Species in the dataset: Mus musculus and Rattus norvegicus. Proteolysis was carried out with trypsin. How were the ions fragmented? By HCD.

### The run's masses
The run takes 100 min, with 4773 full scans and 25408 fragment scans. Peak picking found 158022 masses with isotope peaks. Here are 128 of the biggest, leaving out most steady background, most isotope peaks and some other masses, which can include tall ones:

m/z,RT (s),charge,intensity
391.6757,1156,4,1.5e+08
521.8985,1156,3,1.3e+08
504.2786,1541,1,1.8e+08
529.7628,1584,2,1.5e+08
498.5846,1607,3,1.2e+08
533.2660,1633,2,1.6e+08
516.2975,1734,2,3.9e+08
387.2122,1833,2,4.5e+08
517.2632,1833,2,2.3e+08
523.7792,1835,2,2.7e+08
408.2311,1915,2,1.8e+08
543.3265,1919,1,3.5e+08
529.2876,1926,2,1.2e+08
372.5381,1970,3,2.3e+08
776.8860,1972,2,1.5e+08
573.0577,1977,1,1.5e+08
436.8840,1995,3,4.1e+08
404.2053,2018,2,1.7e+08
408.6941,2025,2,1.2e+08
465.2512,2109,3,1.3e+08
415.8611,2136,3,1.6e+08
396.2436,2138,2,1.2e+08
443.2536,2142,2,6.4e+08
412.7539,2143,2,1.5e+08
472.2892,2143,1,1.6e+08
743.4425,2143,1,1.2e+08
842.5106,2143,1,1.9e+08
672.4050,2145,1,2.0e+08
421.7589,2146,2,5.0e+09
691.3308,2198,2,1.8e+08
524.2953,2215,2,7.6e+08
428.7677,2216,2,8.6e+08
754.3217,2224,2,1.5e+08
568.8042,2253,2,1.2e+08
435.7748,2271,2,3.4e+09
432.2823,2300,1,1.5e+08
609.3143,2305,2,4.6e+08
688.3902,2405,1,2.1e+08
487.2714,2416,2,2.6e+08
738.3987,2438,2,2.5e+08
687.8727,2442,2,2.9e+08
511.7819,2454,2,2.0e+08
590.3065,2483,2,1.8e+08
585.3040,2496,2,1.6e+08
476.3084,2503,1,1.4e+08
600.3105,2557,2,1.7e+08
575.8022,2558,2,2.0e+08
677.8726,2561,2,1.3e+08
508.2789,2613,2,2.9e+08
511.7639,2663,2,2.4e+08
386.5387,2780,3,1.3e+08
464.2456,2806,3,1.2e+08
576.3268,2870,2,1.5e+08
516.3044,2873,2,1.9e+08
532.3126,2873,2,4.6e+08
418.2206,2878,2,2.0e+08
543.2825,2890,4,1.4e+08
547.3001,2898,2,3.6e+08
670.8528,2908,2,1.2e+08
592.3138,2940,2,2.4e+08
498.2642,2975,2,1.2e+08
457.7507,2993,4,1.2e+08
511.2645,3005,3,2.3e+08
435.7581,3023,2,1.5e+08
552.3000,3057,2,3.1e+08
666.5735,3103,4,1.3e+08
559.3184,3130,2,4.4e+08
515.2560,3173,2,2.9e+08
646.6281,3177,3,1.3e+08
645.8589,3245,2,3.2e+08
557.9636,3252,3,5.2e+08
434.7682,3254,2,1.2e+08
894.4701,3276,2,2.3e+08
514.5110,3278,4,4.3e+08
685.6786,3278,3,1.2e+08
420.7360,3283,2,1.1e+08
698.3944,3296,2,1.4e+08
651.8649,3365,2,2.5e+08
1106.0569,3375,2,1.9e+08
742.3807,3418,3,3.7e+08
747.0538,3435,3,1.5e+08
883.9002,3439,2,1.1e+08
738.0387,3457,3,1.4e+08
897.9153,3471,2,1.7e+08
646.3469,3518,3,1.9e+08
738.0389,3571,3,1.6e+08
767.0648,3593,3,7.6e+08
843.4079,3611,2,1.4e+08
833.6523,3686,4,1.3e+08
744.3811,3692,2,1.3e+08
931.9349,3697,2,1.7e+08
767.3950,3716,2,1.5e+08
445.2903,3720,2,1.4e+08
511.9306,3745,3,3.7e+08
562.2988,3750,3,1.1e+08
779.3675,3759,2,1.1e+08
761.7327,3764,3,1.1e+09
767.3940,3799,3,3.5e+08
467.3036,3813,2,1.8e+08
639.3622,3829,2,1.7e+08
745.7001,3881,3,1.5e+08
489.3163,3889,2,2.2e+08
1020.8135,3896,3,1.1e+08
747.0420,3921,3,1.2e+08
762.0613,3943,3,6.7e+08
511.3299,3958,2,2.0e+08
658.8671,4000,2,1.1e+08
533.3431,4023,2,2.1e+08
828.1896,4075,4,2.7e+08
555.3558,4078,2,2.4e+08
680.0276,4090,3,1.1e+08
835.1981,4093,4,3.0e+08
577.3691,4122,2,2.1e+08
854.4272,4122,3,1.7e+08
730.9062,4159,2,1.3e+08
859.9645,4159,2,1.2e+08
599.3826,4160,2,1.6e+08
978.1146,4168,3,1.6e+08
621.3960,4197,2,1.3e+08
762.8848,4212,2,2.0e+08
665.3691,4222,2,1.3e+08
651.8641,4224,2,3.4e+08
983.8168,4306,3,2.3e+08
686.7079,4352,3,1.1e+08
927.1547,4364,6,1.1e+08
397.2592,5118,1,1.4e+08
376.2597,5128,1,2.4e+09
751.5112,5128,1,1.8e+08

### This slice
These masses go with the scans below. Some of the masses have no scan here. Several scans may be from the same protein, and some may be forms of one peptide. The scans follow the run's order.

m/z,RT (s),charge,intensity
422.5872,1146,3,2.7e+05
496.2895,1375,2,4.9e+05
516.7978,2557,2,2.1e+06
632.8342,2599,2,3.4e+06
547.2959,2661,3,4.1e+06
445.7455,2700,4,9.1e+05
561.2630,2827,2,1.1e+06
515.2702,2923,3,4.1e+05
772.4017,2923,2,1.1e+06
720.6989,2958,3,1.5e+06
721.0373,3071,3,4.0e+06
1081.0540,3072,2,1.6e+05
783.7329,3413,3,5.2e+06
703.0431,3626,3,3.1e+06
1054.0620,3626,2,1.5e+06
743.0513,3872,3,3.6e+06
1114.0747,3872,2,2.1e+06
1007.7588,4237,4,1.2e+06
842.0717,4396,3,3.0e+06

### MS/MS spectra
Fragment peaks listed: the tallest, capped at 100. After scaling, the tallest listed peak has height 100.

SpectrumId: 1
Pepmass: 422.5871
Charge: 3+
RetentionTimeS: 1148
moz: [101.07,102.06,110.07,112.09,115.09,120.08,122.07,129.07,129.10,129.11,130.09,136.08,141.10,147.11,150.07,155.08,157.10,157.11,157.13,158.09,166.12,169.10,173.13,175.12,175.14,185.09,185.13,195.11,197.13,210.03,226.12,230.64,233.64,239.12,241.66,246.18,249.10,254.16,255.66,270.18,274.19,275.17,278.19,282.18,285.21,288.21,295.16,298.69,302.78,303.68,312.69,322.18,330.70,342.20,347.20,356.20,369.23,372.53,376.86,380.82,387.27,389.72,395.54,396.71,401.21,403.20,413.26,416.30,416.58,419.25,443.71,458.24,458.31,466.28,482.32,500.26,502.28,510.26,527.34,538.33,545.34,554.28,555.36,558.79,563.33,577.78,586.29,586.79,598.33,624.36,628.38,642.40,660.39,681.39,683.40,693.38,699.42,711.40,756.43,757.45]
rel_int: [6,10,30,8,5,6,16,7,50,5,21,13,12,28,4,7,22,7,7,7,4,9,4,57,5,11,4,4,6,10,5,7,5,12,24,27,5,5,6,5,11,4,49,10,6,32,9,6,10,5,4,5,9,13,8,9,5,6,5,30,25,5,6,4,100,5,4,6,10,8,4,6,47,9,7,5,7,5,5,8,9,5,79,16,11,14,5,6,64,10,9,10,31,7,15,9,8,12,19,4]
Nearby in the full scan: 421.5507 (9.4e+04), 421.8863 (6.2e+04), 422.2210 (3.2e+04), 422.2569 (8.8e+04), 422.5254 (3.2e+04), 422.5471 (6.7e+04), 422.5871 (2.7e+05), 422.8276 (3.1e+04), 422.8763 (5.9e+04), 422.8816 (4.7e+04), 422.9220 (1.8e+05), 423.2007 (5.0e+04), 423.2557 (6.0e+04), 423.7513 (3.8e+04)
Proposed peptide: RKPGAGGSPALVR
Reliability: 99%
Source protein: MAP7 domain-containing protein 1 (Map7d1, A0A8I5ZM56, Rattus norvegicus)
Fragment assignments: immonium R-NH3 = 112.09; a1 = 129.11; y1-H2O = 157.11; y1-NH3 = 158.09; y1 = 175.12; int. PGA = 226.12; b5²⁺ = 255.66; y2 = 274.19; b6-H2O²⁺ = 275.17; y5²⁺ = 278.19; b2 = 285.21; b7-H2O²⁺ = 303.68; b7²⁺ = 312.69; b8-H2O²⁺ = 347.20; b8²⁺ = 356.20; y3 = 387.27; precursor-H2O³⁺ = 416.58; y4 = 458.31; y5-NH3 = 538.33; y5 = 555.36; b7 = 624.36; y6 = 642.40; a8 = 683.40; b8-H2O = 693.38; y7 = 699.42; b8 = 711.40; y8 = 756.43

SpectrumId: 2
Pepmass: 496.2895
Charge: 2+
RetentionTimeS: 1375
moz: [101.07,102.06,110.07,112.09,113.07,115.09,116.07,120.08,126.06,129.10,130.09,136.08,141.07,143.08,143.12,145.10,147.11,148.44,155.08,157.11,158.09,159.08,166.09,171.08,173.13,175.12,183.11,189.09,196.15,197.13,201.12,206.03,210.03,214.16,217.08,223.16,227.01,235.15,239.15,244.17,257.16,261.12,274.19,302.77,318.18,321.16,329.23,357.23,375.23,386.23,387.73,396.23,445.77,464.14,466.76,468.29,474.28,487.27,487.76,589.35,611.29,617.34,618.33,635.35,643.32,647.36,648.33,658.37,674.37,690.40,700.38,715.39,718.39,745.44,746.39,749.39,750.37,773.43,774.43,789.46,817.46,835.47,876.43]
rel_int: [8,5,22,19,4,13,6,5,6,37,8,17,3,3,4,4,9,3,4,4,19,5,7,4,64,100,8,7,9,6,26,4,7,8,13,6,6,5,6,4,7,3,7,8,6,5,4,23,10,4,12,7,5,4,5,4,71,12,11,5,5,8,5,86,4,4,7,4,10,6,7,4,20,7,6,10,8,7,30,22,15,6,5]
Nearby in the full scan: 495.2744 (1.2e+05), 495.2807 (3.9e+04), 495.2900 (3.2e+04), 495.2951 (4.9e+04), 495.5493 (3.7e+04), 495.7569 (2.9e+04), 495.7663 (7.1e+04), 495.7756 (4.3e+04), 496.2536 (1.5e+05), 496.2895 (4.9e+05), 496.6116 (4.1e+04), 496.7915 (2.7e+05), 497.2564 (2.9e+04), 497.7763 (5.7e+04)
Proposed peptide: TVRPYTVR
Reliability: 99%
Source protein: Protocadherin-8 (Pcdh8, D3ZE55, Rattus norvegicus)
Fragment assignments: immonium R-NH3 = 112.09; immonium Y = 136.08; y1-H2O = 157.11; y1-NH3 = 158.09; a2 = 173.13; y1 = 175.12; b2-H2O = 183.11; b2 = 201.12; y2-NH3 = 257.16; int. PY = 261.12; y2 = 274.19; y5²⁺ = 318.18; a3 = 329.23; b3 = 357.23; y3 = 375.23; y6²⁺ = 396.23; y7²⁺ = 445.77; b5 = 617.34; y5-NH3 = 618.33; y5 = 635.35; a6 = 690.40; b6-H2O = 700.38; b6 = 718.39; y6-NH3 = 774.43; a7 = 789.46; b7 = 817.46

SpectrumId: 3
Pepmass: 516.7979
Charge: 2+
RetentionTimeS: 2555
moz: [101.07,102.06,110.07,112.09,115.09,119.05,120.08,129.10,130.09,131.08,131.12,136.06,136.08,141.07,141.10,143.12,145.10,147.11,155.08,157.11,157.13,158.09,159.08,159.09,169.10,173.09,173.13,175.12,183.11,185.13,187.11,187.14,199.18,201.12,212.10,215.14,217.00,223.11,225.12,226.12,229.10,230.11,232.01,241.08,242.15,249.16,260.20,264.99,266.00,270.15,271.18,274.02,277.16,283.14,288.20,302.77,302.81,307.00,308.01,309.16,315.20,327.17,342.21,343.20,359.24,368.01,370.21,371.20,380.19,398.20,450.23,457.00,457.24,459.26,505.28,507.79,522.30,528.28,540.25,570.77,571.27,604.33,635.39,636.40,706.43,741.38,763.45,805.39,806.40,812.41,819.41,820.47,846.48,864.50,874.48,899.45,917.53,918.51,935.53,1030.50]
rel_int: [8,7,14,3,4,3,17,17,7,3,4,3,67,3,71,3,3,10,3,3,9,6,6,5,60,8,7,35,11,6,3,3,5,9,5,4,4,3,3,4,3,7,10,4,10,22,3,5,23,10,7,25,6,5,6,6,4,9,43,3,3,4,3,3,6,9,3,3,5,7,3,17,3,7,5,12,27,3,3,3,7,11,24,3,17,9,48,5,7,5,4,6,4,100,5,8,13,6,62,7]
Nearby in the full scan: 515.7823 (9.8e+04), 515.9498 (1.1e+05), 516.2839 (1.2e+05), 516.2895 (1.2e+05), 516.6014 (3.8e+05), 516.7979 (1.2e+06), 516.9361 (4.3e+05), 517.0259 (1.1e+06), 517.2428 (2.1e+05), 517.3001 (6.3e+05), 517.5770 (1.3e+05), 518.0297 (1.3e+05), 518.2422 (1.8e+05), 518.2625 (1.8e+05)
Proposed peptide: PATGAIYALR
Reliability: 99%
Source protein: Protocadherin-8 (Pcdh8, D3ZE55, Rattus norvegicus)
Fragment assignments: immonium R-NH3 = 112.09; int. TG-CO = 131.08; immonium Y = 136.08; int. TG-H2O = 141.07; a2 = 141.10; int. AT-CO = 145.10; int. AT-H2O = 155.08; y1-H2O = 157.11; int. AI-CO = 157.13; y1-NH3 = 158.09; int. TG = 159.08; b2 = 169.10; int. AT = 173.09; y1 = 175.12; int. AI = 185.13; int. ATG-H2O = 212.10; int. ATG = 230.11; a3 = 242.15; int. IY-CO = 249.16; b3 = 270.15; y2-NH3 = 271.18; int. IY = 277.16; y2 = 288.20; b4-H2O = 309.16; b4 = 327.17; y3-NH3 = 342.21; int. TGAI = 343.20; y3 = 359.24; a5 = 370.21; b5-H2O = 380.19; b5 = 398.20; y9-H2O²⁺ = 459.26; y4-NH3 = 505.28; precursor-H2O²⁺ = 507.79; y4 = 522.30; y5 = 635.39; y6 = 706.43; y7 = 763.45; y8 = 864.50; y9-H2O = 917.53; y9-NH3 = 918.51; y9 = 935.53

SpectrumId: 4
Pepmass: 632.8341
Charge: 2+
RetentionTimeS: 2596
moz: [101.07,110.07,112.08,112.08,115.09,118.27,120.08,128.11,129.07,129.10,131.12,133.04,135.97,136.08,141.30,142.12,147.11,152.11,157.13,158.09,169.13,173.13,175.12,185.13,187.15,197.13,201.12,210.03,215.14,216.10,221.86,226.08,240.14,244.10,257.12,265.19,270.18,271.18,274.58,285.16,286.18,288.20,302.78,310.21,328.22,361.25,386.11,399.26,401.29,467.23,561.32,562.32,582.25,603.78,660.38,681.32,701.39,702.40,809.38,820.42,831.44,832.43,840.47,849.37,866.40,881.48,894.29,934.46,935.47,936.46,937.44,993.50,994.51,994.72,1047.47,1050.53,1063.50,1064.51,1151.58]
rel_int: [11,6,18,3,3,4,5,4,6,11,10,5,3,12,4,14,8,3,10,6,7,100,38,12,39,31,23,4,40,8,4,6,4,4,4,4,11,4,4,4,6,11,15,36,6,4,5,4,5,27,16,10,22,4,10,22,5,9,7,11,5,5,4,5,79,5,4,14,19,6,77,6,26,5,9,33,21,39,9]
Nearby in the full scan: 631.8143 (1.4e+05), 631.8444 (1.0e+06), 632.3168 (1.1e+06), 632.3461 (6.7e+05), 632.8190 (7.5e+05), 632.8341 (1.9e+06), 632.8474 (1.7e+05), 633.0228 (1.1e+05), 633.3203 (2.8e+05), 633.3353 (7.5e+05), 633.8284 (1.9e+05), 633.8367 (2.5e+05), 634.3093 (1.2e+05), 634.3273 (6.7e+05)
Proposed peptide: LTLAGQVDYER
Reliability: 99%
Source protein: Protocadherin-8 (Pcdh8, D3ZE55, Rattus norvegicus)
Fragment assignments: immonium Q = 101.07; int. AG = 129.07; immonium Y = 136.08; int. LA-CO = 157.13; y1-NH3 = 158.09; y1 = 175.12; int. LA = 185.13; a2 = 187.15; b2-H2O = 197.13; b2 = 215.14; int. AGQ = 257.12; int. TLA = 286.18; b3-H2O = 310.21; b3 = 328.22; b4 = 399.26; y3 = 467.23; y4 = 582.25; y5 = 681.32; y6 = 809.38; y7-NH3 = 849.37; y7 = 866.40; y8 = 937.44; y9 = 1050.53; y10 = 1151.58

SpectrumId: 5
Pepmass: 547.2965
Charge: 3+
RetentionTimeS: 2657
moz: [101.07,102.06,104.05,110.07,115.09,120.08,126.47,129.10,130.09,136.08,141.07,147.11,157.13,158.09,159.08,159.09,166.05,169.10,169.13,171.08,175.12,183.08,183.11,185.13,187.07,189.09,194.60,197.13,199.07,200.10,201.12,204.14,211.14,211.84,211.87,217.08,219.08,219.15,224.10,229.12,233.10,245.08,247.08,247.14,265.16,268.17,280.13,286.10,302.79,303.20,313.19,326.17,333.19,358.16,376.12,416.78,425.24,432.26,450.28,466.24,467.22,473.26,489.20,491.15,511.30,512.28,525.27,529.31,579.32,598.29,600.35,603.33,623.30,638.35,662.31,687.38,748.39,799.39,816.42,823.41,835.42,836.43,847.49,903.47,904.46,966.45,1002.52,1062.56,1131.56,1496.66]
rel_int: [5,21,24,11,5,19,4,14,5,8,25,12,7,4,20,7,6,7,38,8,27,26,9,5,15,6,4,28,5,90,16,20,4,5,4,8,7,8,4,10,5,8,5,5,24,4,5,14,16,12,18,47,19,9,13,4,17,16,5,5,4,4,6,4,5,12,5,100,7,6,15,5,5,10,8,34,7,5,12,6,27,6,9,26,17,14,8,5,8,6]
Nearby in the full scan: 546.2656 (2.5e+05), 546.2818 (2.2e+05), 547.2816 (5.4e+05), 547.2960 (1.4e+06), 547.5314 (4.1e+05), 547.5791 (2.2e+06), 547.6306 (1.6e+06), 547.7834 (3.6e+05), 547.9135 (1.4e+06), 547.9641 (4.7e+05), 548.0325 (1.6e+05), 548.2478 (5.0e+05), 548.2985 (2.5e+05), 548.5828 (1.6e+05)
Proposed peptide: AQIPVEVSESAPVGTR
Reliability: 99%
Source protein: Protocadherin-8 (Pcdh8, D3ZE55, Rattus norvegicus)
Fragment assignments: immonium Q = 101.07; immonium E = 102.06; y1-NH3 = 158.09; y1 = 175.12; b2-NH3 = 183.08; b2 = 200.10; y5²⁺ = 265.16; int. APV = 268.17; b3 = 313.19; int. PVE = 326.17; y3 = 333.19; int. PVEV = 425.24; y4 = 432.26; y5-H2O = 511.30; y5-NH3 = 512.28; y5 = 529.31; y6 = 600.35; b6 = 638.35; y7 = 687.38; y8-NH3 = 799.39; y8 = 816.42; y9 = 903.47; y10 = 1002.52; y11 = 1131.56
Probably mixed in: ADMEDLMSSKDDVGK, charge 3, m/z 547.58; its peaks: y1 = 147.11; b2 = 187.07; y2 = 204.14; y3 = 303.20; y7 = 748.39; y8 = 835.42; y9 = 966.45

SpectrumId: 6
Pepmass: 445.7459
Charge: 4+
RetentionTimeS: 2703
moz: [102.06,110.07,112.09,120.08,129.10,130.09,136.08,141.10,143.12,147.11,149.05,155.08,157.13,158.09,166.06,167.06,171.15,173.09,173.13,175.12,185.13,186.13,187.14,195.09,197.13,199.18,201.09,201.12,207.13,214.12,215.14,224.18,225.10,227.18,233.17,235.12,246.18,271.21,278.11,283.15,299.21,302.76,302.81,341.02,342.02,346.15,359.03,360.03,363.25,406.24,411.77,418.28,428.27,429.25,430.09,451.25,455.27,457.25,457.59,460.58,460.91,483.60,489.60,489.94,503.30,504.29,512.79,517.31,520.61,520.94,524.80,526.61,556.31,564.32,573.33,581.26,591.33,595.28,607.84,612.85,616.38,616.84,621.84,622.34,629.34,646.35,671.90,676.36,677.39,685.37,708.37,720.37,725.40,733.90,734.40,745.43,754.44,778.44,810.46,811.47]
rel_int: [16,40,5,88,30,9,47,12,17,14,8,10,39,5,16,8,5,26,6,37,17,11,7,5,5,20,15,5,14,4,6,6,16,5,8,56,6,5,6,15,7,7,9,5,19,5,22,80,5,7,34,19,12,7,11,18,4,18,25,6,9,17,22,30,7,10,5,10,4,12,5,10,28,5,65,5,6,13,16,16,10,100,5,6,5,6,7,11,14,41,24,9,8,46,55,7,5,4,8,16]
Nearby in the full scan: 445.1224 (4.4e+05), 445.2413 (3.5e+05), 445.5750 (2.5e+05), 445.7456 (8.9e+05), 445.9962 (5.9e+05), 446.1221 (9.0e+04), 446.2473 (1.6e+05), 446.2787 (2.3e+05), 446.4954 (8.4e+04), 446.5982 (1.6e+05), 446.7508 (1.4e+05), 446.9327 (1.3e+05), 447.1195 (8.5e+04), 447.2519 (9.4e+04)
Proposed peptide: LAEPHSPFRVELQTR
Reliability: 99%
Source protein: Protocadherin-8 (Pcdh8, D3ZE55, Rattus norvegicus)
Fragment assignments: immonium E = 102.06; immonium H = 110.07; immonium R-NH3 = 112.09; immonium F = 120.08; a2 = 157.13; y1-NH3 = 158.09; y1 = 175.12; b2 = 185.13; y11³⁺ = 457.25; y11³⁺ M+1 = 457.59; y12³⁺ = 489.60; y12³⁺ M+1 = 489.94; y4 = 517.31; y8²⁺ = 524.80; y9-H2O²⁺ = 564.32; y9²⁺ = 573.33; y10-H2O²⁺ = 607.84; y10²⁺ = 616.84; int. PFRVE = 629.34; y5 = 646.35; y11-H2O²⁺ = 676.36; y11²⁺ = 685.37; y12-NH3²⁺ = 725.40; y12²⁺ = 733.90; y12²⁺ M+1 = 734.40; y6 = 745.43

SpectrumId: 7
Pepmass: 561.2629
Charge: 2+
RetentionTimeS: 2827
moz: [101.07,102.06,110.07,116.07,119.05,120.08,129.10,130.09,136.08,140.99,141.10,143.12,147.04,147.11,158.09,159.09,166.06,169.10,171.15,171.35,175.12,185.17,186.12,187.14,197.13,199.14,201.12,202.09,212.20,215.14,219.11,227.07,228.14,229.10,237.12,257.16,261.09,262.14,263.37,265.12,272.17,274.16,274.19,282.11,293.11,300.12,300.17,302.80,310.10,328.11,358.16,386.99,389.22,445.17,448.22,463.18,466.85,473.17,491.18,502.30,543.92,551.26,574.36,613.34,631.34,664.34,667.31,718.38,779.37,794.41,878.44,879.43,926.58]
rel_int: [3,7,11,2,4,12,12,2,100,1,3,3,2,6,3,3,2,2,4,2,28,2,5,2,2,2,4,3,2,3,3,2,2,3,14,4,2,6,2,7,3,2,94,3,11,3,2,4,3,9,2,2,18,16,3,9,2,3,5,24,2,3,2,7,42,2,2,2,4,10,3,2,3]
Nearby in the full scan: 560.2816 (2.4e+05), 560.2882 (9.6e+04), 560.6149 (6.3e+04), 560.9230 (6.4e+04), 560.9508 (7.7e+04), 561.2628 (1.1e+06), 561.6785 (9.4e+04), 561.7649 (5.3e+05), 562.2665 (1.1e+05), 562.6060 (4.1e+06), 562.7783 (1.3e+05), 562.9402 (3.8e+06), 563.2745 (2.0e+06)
Proposed peptide: (-17.03)-QDTYELDVR
Reliability: 99%
Source protein: Protocadherin-8 (Pcdh8, D3ZE55, Rattus norvegicus)
Fragment assignments: immonium Q = 101.07; immonium E = 102.06; immonium Y = 136.08; y1-NH3 = 158.09; y1 = 175.12; b2 = 227.07; int. TY-CO = 237.12; y2-NH3 = 257.16; int. TY = 265.12; y2 = 274.19; int. YE = 293.11; a3 = 300.12; b3-H2O = 310.10; b3 = 328.11; int. ELD = 358.16; y3 = 389.22; a4 = 463.18; b4-H2O = 473.17; b4 = 491.18; y4 = 502.30; y5-H2O = 613.34; y5 = 631.34; y6 = 794.41; y7-NH3 = 878.44

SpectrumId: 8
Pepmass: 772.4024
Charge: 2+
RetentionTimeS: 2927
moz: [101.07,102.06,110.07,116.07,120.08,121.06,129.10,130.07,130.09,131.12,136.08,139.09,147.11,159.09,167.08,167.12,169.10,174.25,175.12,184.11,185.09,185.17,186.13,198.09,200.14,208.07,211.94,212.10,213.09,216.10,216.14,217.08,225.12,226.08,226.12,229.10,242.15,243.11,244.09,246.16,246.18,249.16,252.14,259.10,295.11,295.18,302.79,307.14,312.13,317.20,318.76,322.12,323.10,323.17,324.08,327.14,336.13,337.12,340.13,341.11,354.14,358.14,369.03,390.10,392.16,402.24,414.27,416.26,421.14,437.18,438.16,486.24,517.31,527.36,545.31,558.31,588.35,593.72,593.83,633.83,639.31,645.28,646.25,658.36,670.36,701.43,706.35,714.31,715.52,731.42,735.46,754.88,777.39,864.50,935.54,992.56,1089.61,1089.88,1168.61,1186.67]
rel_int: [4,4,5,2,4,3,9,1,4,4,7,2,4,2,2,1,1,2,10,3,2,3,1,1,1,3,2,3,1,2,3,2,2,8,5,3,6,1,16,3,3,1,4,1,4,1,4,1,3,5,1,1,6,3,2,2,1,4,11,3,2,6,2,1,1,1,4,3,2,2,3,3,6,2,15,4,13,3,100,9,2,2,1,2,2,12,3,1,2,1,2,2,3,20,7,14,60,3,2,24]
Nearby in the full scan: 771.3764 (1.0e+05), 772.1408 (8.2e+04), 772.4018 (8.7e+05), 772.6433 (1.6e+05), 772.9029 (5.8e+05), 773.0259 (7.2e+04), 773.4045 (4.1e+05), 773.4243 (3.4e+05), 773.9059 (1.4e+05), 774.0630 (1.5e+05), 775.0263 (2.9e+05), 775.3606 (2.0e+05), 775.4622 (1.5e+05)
Proposed peptide: ENNPPGAYLATVAAR
Reliability: 99%
Source protein: Protocadherin-8 (Pcdh8, D3ZE55, Rattus norvegicus)
Fragment assignments: a1 = 102.06; immonium Y = 136.08; y1 = 175.12; int. NP-CO = 184.11; int. NP = 212.10; a2 = 216.10; b2-H2O = 226.08; int. PGA = 226.12; int. VAA = 242.15; b2 = 244.09; y2 = 246.16; int. PPG = 252.14; y3 = 317.20; int. PPGA = 323.17; b3-H2O = 340.13; b3-NH3 = 341.11; b3 = 358.14; y4 = 416.26; b4-H2O = 437.18; b4-NH3 = 438.16; int. PPGAY = 486.24; y5 = 517.31; y11²⁺ = 545.31; y6 = 588.35; y12²⁺ = 593.83; y7 = 701.43; y8 = 864.50; y9 = 935.54; y10 = 992.56; y11 = 1089.61; y12 = 1186.67

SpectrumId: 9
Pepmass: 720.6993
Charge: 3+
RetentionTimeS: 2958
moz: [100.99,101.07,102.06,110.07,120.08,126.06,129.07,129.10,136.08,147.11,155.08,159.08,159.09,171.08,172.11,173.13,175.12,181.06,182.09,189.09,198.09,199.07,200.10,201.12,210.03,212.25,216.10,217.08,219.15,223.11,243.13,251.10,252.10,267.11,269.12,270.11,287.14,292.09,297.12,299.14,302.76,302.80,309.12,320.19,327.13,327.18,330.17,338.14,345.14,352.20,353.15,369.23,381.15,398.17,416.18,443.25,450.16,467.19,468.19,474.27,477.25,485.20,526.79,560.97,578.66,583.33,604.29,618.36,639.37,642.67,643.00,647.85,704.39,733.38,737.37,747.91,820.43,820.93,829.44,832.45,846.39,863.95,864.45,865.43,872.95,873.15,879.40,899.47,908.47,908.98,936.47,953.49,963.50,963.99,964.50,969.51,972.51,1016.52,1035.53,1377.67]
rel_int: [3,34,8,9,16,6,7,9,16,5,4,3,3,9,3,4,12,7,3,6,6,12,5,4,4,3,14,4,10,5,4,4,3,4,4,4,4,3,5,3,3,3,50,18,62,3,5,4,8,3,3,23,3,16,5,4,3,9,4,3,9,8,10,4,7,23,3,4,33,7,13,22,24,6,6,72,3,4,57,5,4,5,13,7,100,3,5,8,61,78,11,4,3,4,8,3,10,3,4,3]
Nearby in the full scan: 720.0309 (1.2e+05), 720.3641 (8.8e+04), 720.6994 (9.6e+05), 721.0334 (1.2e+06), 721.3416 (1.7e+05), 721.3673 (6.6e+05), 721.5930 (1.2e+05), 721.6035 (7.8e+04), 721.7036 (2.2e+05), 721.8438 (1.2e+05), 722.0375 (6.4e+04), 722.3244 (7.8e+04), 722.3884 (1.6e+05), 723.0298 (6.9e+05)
Proposed peptide: ESQASYSLELVAQDGGRPPR
Reliability: 99%
Source protein: Protocadherin-8 (Pcdh8, D3ZE55, Rattus norvegicus)
Fragment assignments: immonium Q = 101.07; a1 = 102.06; immonium Y = 136.08; int. AS = 159.08; int. QA-CO = 172.11; int. SL-CO = 173.13; y1 = 175.12; a2 = 189.09; int. SQ-H2O = 198.09; b2-H2O = 199.07; int. QA = 200.10; int. SL = 201.12; int. SQ = 216.10; b2 = 217.08; int. SY-CO = 223.11; int. LE = 243.13; int. SY = 251.10; int. SQA-H2O = 269.12; int. SQA = 287.14; y6²⁺ = 320.19; b3-H2O = 327.13; int. SLE = 330.17; int. SYS = 338.14; b3 = 345.14; y3-NH3 = 352.20; y3 = 369.23; b4-H2O = 398.17; b4 = 416.18; int. SLEL = 443.25; y9²⁺ = 477.25; b5-H2O = 485.20; y10²⁺ = 526.79; y11²⁺ = 583.33; y6 = 639.37; y12²⁺ = 647.85; y13²⁺ = 704.39; y7-NH3 = 737.37; y14²⁺ = 747.91; y15-H2O²⁺ = 820.43; y15-NH3²⁺ = 820.93; y15²⁺ = 829.44; y16-H2O²⁺ = 863.95; y8-H2O = 864.45; y8-NH3 = 865.43; y16²⁺ = 872.95; y17-H2O²⁺ = 899.47; y17²⁺ = 908.47; y17²⁺ M+1 = 908.98; y9-NH3 = 936.47; y9 = 953.49; y18-H2O²⁺ = 963.50; y18-NH3²⁺ = 963.99; y18-NH3²⁺ M+1 = 964.50; y18²⁺ = 972.51; y10-NH3 = 1035.53

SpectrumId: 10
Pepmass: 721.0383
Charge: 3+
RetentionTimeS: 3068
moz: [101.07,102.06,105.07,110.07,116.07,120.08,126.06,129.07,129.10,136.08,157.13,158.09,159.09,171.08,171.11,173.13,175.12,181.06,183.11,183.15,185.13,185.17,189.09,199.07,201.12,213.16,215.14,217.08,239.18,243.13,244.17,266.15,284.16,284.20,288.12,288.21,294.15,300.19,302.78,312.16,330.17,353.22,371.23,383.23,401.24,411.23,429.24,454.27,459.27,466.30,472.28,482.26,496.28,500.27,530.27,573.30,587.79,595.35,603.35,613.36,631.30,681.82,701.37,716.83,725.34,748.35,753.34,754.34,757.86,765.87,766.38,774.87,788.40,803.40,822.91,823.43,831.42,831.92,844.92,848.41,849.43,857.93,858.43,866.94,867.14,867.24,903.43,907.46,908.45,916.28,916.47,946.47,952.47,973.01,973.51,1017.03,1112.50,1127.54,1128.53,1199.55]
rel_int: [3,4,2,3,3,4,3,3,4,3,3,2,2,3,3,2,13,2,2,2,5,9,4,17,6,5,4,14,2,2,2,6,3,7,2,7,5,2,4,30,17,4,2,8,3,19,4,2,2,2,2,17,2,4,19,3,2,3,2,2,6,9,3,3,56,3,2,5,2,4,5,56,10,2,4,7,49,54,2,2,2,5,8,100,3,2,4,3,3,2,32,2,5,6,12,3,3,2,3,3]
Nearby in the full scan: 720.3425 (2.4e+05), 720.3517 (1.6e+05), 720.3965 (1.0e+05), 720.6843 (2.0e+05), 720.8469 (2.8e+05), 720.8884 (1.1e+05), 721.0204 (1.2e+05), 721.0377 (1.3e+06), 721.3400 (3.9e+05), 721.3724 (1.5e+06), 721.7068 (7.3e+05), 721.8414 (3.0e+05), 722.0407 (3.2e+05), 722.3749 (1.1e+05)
Proposed peptide: ESLVALVSTSDRDSGANGQVR
Reliability: 99%
Source protein: Protocadherin-8 (Pcdh8, D3ZE55, Rattus norvegicus)
Fragment assignments: immonium Q = 101.07; a1 = 102.06; int. GA = 129.07; int. AL-CO = 157.13; y1-NH3 = 158.09; int. VA = 171.11; int. SL-CO = 173.13; y1 = 175.12; int. SL-H2O = 183.11; int. AL = 185.13; int. LV-CO = 185.17; a2 = 189.09; b2-H2O = 199.07; int. SL = 201.12; int. LV = 213.16; b2 = 217.08; int. LVA = 284.20; int. SLV = 300.19; b3-H2O = 312.16; b3 = 330.17; int. SLVA = 371.23; a4 = 401.24; b4-H2O = 411.23; b4 = 429.24; y4 = 459.27; a5 = 472.28; b5-H2O = 482.26; b5 = 500.27; y10²⁺ = 530.27; y11²⁺ = 587.79; b6-H2O = 595.35; b6 = 613.36; y12²⁺ = 631.30; y13²⁺ = 681.82; y7 = 701.37; y14-NH3²⁺ = 716.83; y14²⁺ = 725.34; y15-H2O²⁺ = 765.87; y15-H2O²⁺ M+1 = 766.38; y15²⁺ = 774.87; y8 = 788.40; y16-NH3²⁺ = 822.91; y16²⁺ = 831.42; y16²⁺ M+1 = 831.92; y17-H2O²⁺ = 857.93; y17-NH3²⁺ = 858.43; y17²⁺ = 866.94; y9 = 903.43; y18-H2O²⁺ = 907.46; y18²⁺ = 916.47; y19²⁺ = 973.01; y19²⁺ M+1 = 973.51
Probably mixed in: ELSC(+57.02)EGYSIDLR, charge 2, m/z 721.34; its peaks: b2 = 243.13; y2 = 288.21; y5 = 603.35; y8 = 952.47; y9 = 1112.50; y10 = 1199.55

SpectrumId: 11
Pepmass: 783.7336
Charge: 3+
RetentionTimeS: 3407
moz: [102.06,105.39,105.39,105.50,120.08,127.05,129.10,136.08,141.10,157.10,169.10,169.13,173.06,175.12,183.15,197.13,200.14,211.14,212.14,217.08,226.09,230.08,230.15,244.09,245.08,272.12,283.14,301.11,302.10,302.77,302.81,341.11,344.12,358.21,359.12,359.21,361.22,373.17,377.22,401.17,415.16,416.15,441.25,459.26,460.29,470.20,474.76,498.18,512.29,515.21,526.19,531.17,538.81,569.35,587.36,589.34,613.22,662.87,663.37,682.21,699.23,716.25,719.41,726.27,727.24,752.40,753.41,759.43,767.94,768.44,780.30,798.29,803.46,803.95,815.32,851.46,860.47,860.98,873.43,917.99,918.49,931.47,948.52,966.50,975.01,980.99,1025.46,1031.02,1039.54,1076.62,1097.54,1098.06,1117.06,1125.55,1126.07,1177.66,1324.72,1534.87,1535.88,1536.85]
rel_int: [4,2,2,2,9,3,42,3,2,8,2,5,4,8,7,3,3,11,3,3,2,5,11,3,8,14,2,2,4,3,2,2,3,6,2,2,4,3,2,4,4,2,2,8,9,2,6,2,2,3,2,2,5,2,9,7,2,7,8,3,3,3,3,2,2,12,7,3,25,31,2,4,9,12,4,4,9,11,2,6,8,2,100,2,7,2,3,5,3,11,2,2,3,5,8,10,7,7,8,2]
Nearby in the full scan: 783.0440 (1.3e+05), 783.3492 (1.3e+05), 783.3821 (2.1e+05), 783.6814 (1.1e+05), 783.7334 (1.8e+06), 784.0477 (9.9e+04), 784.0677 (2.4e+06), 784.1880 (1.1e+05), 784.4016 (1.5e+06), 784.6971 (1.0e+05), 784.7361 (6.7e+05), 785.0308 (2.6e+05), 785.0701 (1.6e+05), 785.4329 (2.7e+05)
Proposed peptide: VGDENDNAPIFTKPVYEVSVR
Reliability: 50%
Other possibilities: VGDENDNAPLFTKPVYEVSVR (prob. 50%)
Source protein: Protocadherin-8 (Pcdh8, D3ZE55, Rattus norvegicus)
Fragment assignments for the leading candidate: immonium E = 102.06; immonium F = 120.08; a2 = 129.10; immonium Y = 136.08; int. AP-CO = 141.10; b2 = 157.10; int. AP = 169.10; int. PV-CO = 169.13; int. GD = 173.06; y1 = 175.12; int. PI-CO = 183.15; int. PV = 197.13; int. PI = 211.14; int. TK-H2O = 212.14; int. DE-CO = 217.08; int. EN-H2O = 226.09; int. ND = 230.08; int. TK = 230.15; int. EN = 244.09; int. DE = 245.08; b3 = 272.12; int. NAP = 283.14; int. DNA = 301.11; int. GDE = 302.10; int. DEN-H2O = 341.11; int. NDN = 344.12; int. PIF = 358.21; int. DEN = 359.12; int. FTK-H2O = 359.21; y3 = 361.22; a4 = 373.17; int. FTK = 377.22; b4 = 401.17; int. NDNA = 415.16; int. PIFT = 459.26; y4 = 460.29; y8²⁺ = 474.76; b5-NH3 = 498.18; b5 = 515.21; y9²⁺ = 538.81; int. PIFTK = 587.36; y5 = 589.34; b6-NH3 = 613.22; y11²⁺ = 662.87; y11²⁺ M+1 = 663.37; y12²⁺ = 719.41; b7-H2O = 726.27; b7-NH3 = 727.24; y6 = 752.40; y13-NH3²⁺ = 759.43; y13²⁺ = 767.94; y13²⁺ M+1 = 768.44; b8-NH3 = 798.29; y14²⁺ = 803.46; b8 = 815.32; y7 = 851.46; y15²⁺ = 860.47; y15²⁺ M+1 = 860.98; y16²⁺ = 917.99; y16²⁺ M+1 = 918.49; y8 = 948.52; y17-NH3²⁺ = 966.50; y17²⁺ = 975.01; b10 = 1025.46; y18-NH3²⁺ = 1031.02; y18²⁺ = 1039.54; y9 = 1076.62; y20-NH3²⁺ = 1117.06; y20²⁺ = 1125.55; y10 = 1177.66; y11 = 1324.72; y13 = 1534.87; y13 M+1 = 1535.88

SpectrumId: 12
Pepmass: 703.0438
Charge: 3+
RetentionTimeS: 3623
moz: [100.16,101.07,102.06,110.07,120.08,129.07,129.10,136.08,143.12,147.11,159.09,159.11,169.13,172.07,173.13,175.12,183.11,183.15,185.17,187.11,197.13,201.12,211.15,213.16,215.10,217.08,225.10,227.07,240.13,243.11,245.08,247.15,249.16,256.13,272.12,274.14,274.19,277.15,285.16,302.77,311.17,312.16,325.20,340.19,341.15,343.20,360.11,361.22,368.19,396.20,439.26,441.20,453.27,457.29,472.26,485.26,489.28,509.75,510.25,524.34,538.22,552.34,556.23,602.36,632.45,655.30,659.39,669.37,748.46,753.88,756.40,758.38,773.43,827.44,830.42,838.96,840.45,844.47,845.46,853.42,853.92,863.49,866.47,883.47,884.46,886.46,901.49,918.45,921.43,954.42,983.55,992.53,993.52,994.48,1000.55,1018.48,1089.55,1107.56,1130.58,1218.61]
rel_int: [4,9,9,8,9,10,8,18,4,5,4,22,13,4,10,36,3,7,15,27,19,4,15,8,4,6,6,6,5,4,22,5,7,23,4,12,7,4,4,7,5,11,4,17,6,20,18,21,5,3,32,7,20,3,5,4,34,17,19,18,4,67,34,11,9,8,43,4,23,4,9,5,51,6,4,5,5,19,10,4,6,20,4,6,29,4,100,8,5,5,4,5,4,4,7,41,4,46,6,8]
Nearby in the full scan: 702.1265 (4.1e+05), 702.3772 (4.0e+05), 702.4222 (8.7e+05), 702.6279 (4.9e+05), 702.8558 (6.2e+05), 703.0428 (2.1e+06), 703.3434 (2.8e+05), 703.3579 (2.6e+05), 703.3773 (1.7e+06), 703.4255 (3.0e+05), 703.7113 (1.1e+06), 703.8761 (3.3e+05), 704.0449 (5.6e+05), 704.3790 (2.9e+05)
Proposed peptide: IPLEVPVDEDVGANGLQSVR
Reliability: 99%
Source protein: Protocadherin-8 (Pcdh8, D3ZE55, Rattus norvegicus)
Fragment assignments: immonium Q = 101.07; immonium E = 102.06; int. GA = 129.07; int. SV-CO = 159.11; int. VP-CO = 169.13; int. NG = 172.07; y1 = 175.12; a2 = 183.15; int. SV = 187.11; int. VP = 197.13; b2 = 211.15; int. VD = 215.10; int. DE-CO = 217.08; int. DE-H2O = 227.07; int. GAN = 243.11; int. DE = 245.08; int. DVG = 272.12; y2 = 274.19; int. NGL = 285.16; int. PVD = 312.16; int. PLE = 340.19; int. DED = 360.11; y3 = 361.22; int. PLEV = 439.26; b4 = 453.27; y4-NH3 = 472.26; y4 = 489.28; a5 = 524.34; b5 = 552.34; int. PVDED = 556.23; y5 = 602.36; int. PVDEDV = 655.30; y6 = 659.39; b7 = 748.46; y7-NH3 = 756.40; y7 = 773.43; y8-NH3 = 827.44; y8 = 844.47; b8 = 863.49; y9-NH3 = 884.46; y9 = 901.49; b9 = 992.53; y10 = 1000.55; b10-H2O = 1089.55; b10 = 1107.56

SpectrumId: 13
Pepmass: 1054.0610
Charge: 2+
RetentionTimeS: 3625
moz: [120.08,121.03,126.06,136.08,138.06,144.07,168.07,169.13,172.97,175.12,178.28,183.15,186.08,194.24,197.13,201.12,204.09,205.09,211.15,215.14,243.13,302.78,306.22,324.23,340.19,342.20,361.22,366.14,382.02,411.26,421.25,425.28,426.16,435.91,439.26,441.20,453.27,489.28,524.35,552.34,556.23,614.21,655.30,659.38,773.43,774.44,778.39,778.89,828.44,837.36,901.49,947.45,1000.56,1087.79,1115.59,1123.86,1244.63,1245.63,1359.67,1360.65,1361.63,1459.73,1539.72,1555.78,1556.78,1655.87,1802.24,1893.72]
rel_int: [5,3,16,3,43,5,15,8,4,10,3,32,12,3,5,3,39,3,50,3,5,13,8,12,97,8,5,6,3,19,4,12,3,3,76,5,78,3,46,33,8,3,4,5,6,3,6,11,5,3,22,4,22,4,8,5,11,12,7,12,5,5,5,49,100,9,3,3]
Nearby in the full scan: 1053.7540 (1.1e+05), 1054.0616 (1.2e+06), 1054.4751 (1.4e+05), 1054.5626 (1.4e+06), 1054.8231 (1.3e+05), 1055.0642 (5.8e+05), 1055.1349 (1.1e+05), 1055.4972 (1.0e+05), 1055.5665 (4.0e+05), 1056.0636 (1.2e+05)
The same neutral mass as scan 12, at another charge and at about the same time. Shared peaks include scan 12's b5, y1, y3, y4, y6, y7, y9 and y10.
Proposed peptide: IPLEVPVDEDVGANGLQSVR
Reliability: 99%
Source protein: Protocadherin-8 (Pcdh8, D3ZE55, Rattus norvegicus)
Fragment assignments: y1 = 175.12; a2 = 183.15; b2 = 211.15; b3-H2O = 306.22; b3 = 324.23; int. PLE = 340.19; int. LEV = 342.20; y3 = 361.22; a4 = 425.28; int. PLEV = 439.26; int. PVDE = 441.20; b4 = 453.27; y4 = 489.28; a5 = 524.35; b5 = 552.34; int. PVDED = 556.23; int. PVDEDV = 655.30; y6 = 659.38; y7 = 773.43; y15²⁺ = 778.39; y15²⁺ M+1 = 778.89; y9 = 901.49; y10 = 1000.56; y11 = 1115.59; y12 = 1244.63; b12-H2O = 1245.63; y13 = 1359.67; y15 = 1555.78

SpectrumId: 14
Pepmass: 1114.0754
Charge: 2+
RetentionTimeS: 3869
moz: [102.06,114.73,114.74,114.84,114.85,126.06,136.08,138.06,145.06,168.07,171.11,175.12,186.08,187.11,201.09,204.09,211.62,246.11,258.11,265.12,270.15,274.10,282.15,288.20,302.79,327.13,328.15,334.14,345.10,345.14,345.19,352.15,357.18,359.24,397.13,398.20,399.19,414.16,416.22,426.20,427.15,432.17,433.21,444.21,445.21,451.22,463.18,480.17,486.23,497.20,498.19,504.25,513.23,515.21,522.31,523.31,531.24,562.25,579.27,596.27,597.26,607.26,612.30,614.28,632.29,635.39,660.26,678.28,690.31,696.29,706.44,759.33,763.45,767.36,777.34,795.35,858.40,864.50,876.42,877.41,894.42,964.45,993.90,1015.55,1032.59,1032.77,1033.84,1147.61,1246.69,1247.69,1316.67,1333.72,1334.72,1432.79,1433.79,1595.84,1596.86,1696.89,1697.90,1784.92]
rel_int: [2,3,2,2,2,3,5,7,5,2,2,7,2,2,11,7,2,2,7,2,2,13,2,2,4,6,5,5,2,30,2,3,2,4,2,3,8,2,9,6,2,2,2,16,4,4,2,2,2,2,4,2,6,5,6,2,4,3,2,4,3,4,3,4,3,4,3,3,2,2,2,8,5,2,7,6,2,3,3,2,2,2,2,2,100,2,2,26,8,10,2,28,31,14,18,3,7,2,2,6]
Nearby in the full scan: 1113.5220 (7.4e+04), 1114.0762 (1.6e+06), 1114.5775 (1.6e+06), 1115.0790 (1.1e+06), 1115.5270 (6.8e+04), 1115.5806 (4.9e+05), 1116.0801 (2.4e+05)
Relative to scan 3, this peptide measures about 1194.55 Da heavier. Recurring here: that scan's y1, y2, y3, y4, y5, y6, y7 and y8.
Proposed peptide: SGEAVSTYVSVDPATGAIYALR
Reliability: 99%
Source protein: Protocadherin-8 (Pcdh8, D3ZE55, Rattus norvegicus)
Fragment assignments: immonium E = 102.06; immonium Y = 136.08; b2 = 145.06; int. AV = 171.11; y1 = 175.12; int. VS = 187.11; int. EA = 201.09; a3 = 246.11; int. GEA = 258.11; int. TY = 265.12; int. PAT = 270.15; b3 = 274.10; y2 = 288.20; b4-H2O = 327.13; int. STY-H2O = 334.14; b4 = 345.14; int. STY = 352.15; int. GEAV = 357.18; y3 = 359.24; int. PATGA = 398.20; int. SVDP = 399.19; a5 = 416.22; b5-H2O = 426.20; b5 = 444.21; int. VSTY = 451.22; b6-H2O = 513.23; y4 = 522.31; b6 = 531.24; b7-H2O = 614.28; b7 = 632.29; y5 = 635.39; y6 = 706.44; y7 = 763.45; a8 = 767.36; b8-H2O = 777.34; b8 = 795.35; y8 = 864.50; b9-H2O = 876.42; b9 = 894.42; y10-NH3 = 1015.55; y10 = 1032.59; y11 = 1147.61; y12 = 1246.69; y12 M+1 = 1247.69; y13 = 1333.72; y13 M+1 = 1334.72; y14 = 1432.79; y14 M+1 = 1433.79; y15 = 1595.84; y16 = 1696.89; y16 M+1 = 1697.90

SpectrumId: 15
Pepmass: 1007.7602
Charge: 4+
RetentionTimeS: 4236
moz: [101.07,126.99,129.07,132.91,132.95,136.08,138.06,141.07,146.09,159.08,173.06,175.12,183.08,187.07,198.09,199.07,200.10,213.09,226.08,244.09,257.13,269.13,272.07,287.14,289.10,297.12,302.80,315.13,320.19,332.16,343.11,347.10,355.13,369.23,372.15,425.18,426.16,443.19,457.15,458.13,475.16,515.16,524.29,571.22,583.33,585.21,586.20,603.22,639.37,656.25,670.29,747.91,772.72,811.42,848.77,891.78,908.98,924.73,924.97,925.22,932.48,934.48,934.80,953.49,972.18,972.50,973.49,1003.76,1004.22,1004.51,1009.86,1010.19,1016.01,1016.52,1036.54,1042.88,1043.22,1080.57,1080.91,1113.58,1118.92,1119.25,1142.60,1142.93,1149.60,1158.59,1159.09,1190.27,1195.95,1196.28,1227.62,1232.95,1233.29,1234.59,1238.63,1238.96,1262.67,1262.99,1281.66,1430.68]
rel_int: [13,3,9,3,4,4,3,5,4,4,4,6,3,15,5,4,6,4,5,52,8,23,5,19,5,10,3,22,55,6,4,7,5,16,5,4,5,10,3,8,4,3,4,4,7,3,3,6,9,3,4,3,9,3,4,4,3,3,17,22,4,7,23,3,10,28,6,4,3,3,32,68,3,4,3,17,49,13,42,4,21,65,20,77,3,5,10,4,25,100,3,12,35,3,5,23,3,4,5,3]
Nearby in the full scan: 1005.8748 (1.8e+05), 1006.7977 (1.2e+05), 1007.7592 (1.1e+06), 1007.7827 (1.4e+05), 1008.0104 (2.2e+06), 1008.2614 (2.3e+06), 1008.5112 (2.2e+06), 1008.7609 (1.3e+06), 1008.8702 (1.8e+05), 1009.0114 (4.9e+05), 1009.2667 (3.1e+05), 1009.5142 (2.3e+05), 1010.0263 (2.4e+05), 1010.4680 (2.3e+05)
Compared with scan 9, the neutral mass is about 1867.94 Da heavier. Recurring here: scan 9's y1, y3, y6, y6²⁺, y9, y11²⁺, y14²⁺ and y18²⁺.
Proposed peptide: ADGAQC(+57.02)ADLVLLQELDRESQASYSLELVAQDGGRPPR
Reliability: 90%
Source protein: Protocadherin-8 (Pcdh8, D3ZE55, Rattus norvegicus)
Fragment assignments: immonium Q = 101.07; immonium Y = 136.08; a2 = 159.08; y1 = 175.12; b2 = 187.07; b3-H2O = 226.08; b3 = 244.09; int. GAQ = 257.13; a4 = 287.14; b4-H2O = 297.12; b4 = 315.13; y6²⁺ = 320.19; int. C(+57.02)AD = 347.10; y3 = 369.23; int. DGAQ = 372.15; b5-H2O = 425.18; b5-NH3 = 426.16; b5 = 443.19; int. QC(+57.02)AD = 475.16; y11²⁺ = 583.33; b6-H2O = 585.21; b6-NH3 = 586.20; b6 = 603.22; y6 = 639.37; b7-H2O = 656.25; y14²⁺ = 747.91; y21³⁺ = 772.72; y23³⁺ = 848.77; y24³⁺ = 891.78; y25³⁺ = 934.48; y9 = 953.49; y18²⁺ = 972.50; y27³⁺ = 1009.86; y27³⁺ M+1 = 1010.19; y19²⁺ = 1016.01; y19²⁺ M+1 = 1016.52; y28³⁺ = 1042.88; y28³⁺ M+1 = 1043.22; y29³⁺ = 1080.57; y29³⁺ M+1 = 1080.91; y30³⁺ = 1118.92; y30³⁺ M+1 = 1119.25; y31³⁺ = 1142.60; y31³⁺ M+1 = 1142.93; y21-H2O²⁺ = 1149.60; y21²⁺ = 1158.59; y21²⁺ M+1 = 1159.09; y32³⁺ = 1195.95; y32³⁺ M+1 = 1196.28; b12 = 1227.62; y33³⁺ = 1238.63

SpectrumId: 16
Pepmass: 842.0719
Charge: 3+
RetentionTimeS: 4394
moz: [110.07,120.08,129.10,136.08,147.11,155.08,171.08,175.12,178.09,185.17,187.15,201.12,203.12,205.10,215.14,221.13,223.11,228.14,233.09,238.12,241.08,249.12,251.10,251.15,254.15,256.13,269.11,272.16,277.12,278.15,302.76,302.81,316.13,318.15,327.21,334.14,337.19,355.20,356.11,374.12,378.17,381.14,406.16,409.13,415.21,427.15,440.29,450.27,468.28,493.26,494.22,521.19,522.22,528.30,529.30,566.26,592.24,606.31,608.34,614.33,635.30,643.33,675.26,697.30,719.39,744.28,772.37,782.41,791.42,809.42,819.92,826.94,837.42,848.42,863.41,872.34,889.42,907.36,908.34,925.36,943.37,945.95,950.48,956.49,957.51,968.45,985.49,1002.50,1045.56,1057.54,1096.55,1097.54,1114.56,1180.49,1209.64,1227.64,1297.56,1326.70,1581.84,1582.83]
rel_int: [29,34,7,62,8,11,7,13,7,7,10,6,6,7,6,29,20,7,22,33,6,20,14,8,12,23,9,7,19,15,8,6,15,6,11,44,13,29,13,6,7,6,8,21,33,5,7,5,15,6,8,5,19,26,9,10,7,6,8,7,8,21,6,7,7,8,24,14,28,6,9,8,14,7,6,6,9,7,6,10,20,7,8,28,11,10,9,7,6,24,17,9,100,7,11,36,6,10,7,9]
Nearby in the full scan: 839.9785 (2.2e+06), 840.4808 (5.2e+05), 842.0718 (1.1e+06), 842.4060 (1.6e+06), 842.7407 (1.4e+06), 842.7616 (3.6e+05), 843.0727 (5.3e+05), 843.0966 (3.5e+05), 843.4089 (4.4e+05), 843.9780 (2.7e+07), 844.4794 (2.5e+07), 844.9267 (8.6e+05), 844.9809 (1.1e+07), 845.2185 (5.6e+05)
Proposed peptide: YSTFEEDAPGTVIGTLAEDLHMK
Reliability: 99%
Source protein: Protocadherin-8 (Pcdh8, D3ZE55, Rattus norvegicus)
Fragment assignments: immonium H = 110.07; immonium F = 120.08; y1-H2O = 129.10; immonium Y = 136.08; y1 = 147.11; int. PG = 155.08; int. TL-CO = 187.15; int. TV = 201.12; int. TL = 215.14; int. TF-CO = 221.13; a2 = 223.11; b2-H2O = 233.09; int. PGT-H2O = 238.12; int. TF = 249.12; b2 = 251.10; int. LH = 251.15; int. IGT-H2O = 254.15; int. PGT = 256.13; int. HM = 269.11; int. IGT = 272.16; int. FE = 277.12; y2 = 278.15; b3-H2O = 334.14; int. PGTV = 355.20; int. EED-H2O = 356.11; int. EED = 374.12; int. TFE = 378.17; int. FEE = 406.16; y3 = 415.21; int. PGTVI = 468.28; int. FEED = 521.19; y4 = 528.30; y11²⁺ = 614.33; y5 = 643.33; y6 = 772.37; y15-H2O²⁺ = 782.41; y15²⁺ = 791.42; y16²⁺ = 826.94; b7 = 872.34; b8-H2O = 925.36; b8 = 943.37; y8 = 956.49; y9 = 1057.54; y10-H2O = 1096.55; y10-NH3 = 1097.54; y10 = 1114.56; b11-H2O = 1180.49; y11-H2O = 1209.64; y11 = 1227.64; b12 = 1297.56; y12 = 1326.70; y15 = 1581.84

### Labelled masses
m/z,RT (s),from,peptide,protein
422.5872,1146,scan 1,RKPGAGGSPALVR,Map7d1
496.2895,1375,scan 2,TVRPYTVR,Pcdh8
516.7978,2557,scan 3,PATGAIYALR,Pcdh8
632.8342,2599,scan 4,LTLAGQVDYER,Pcdh8
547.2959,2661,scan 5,AQIPVEVSESAPVGTR,Pcdh8
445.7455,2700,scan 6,LAEPHSPFRVELQTR,Pcdh8
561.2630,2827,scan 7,(-17.03)-QDTYELDVR,Pcdh8
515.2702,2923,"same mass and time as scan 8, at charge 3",ENNPPGAYLATVAAR,Pcdh8
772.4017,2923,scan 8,ENNPPGAYLATVAAR,Pcdh8
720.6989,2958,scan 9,ESQASYSLELVAQDGGRPPR,Pcdh8
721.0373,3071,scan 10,ESLVALVSTSDRDSGANGQVR,Pcdh8
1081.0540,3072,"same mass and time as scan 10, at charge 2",ESLVALVSTSDRDSGANGQVR,Pcdh8
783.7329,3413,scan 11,VGDENDNAPIFTKPVYEVSVR (I or L uncertain),Pcdh8
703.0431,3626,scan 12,IPLEVPVDEDVGANGLQSVR,Pcdh8
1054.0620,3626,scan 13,IPLEVPVDEDVGANGLQSVR,Pcdh8
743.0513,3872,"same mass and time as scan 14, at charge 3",SGEAVSTYVSVDPATGAIYALR,Pcdh8
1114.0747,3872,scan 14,SGEAVSTYVSVDPATGAIYALR,Pcdh8
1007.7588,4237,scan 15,ADGAQC(+57.02)ADLVLLQELDRESQASYSLELVAQDGGRPPR,Pcdh8
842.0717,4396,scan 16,YSTFEEDAPGTVIGTLAEDLHMK,Pcdh8

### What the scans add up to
- Scans 2, 3, 4, 5, 6, 7, 8, 9, 10, 11, 12, 13, 14, 15 and 16: 14 peptides of Protocadherin-8 (Pcdh8, D3ZE55, Rattus norvegicus). These scans cover residues 34-56, 138-225, 306-325, 408-428, 479-522 and 544-565 of its 1069 residues.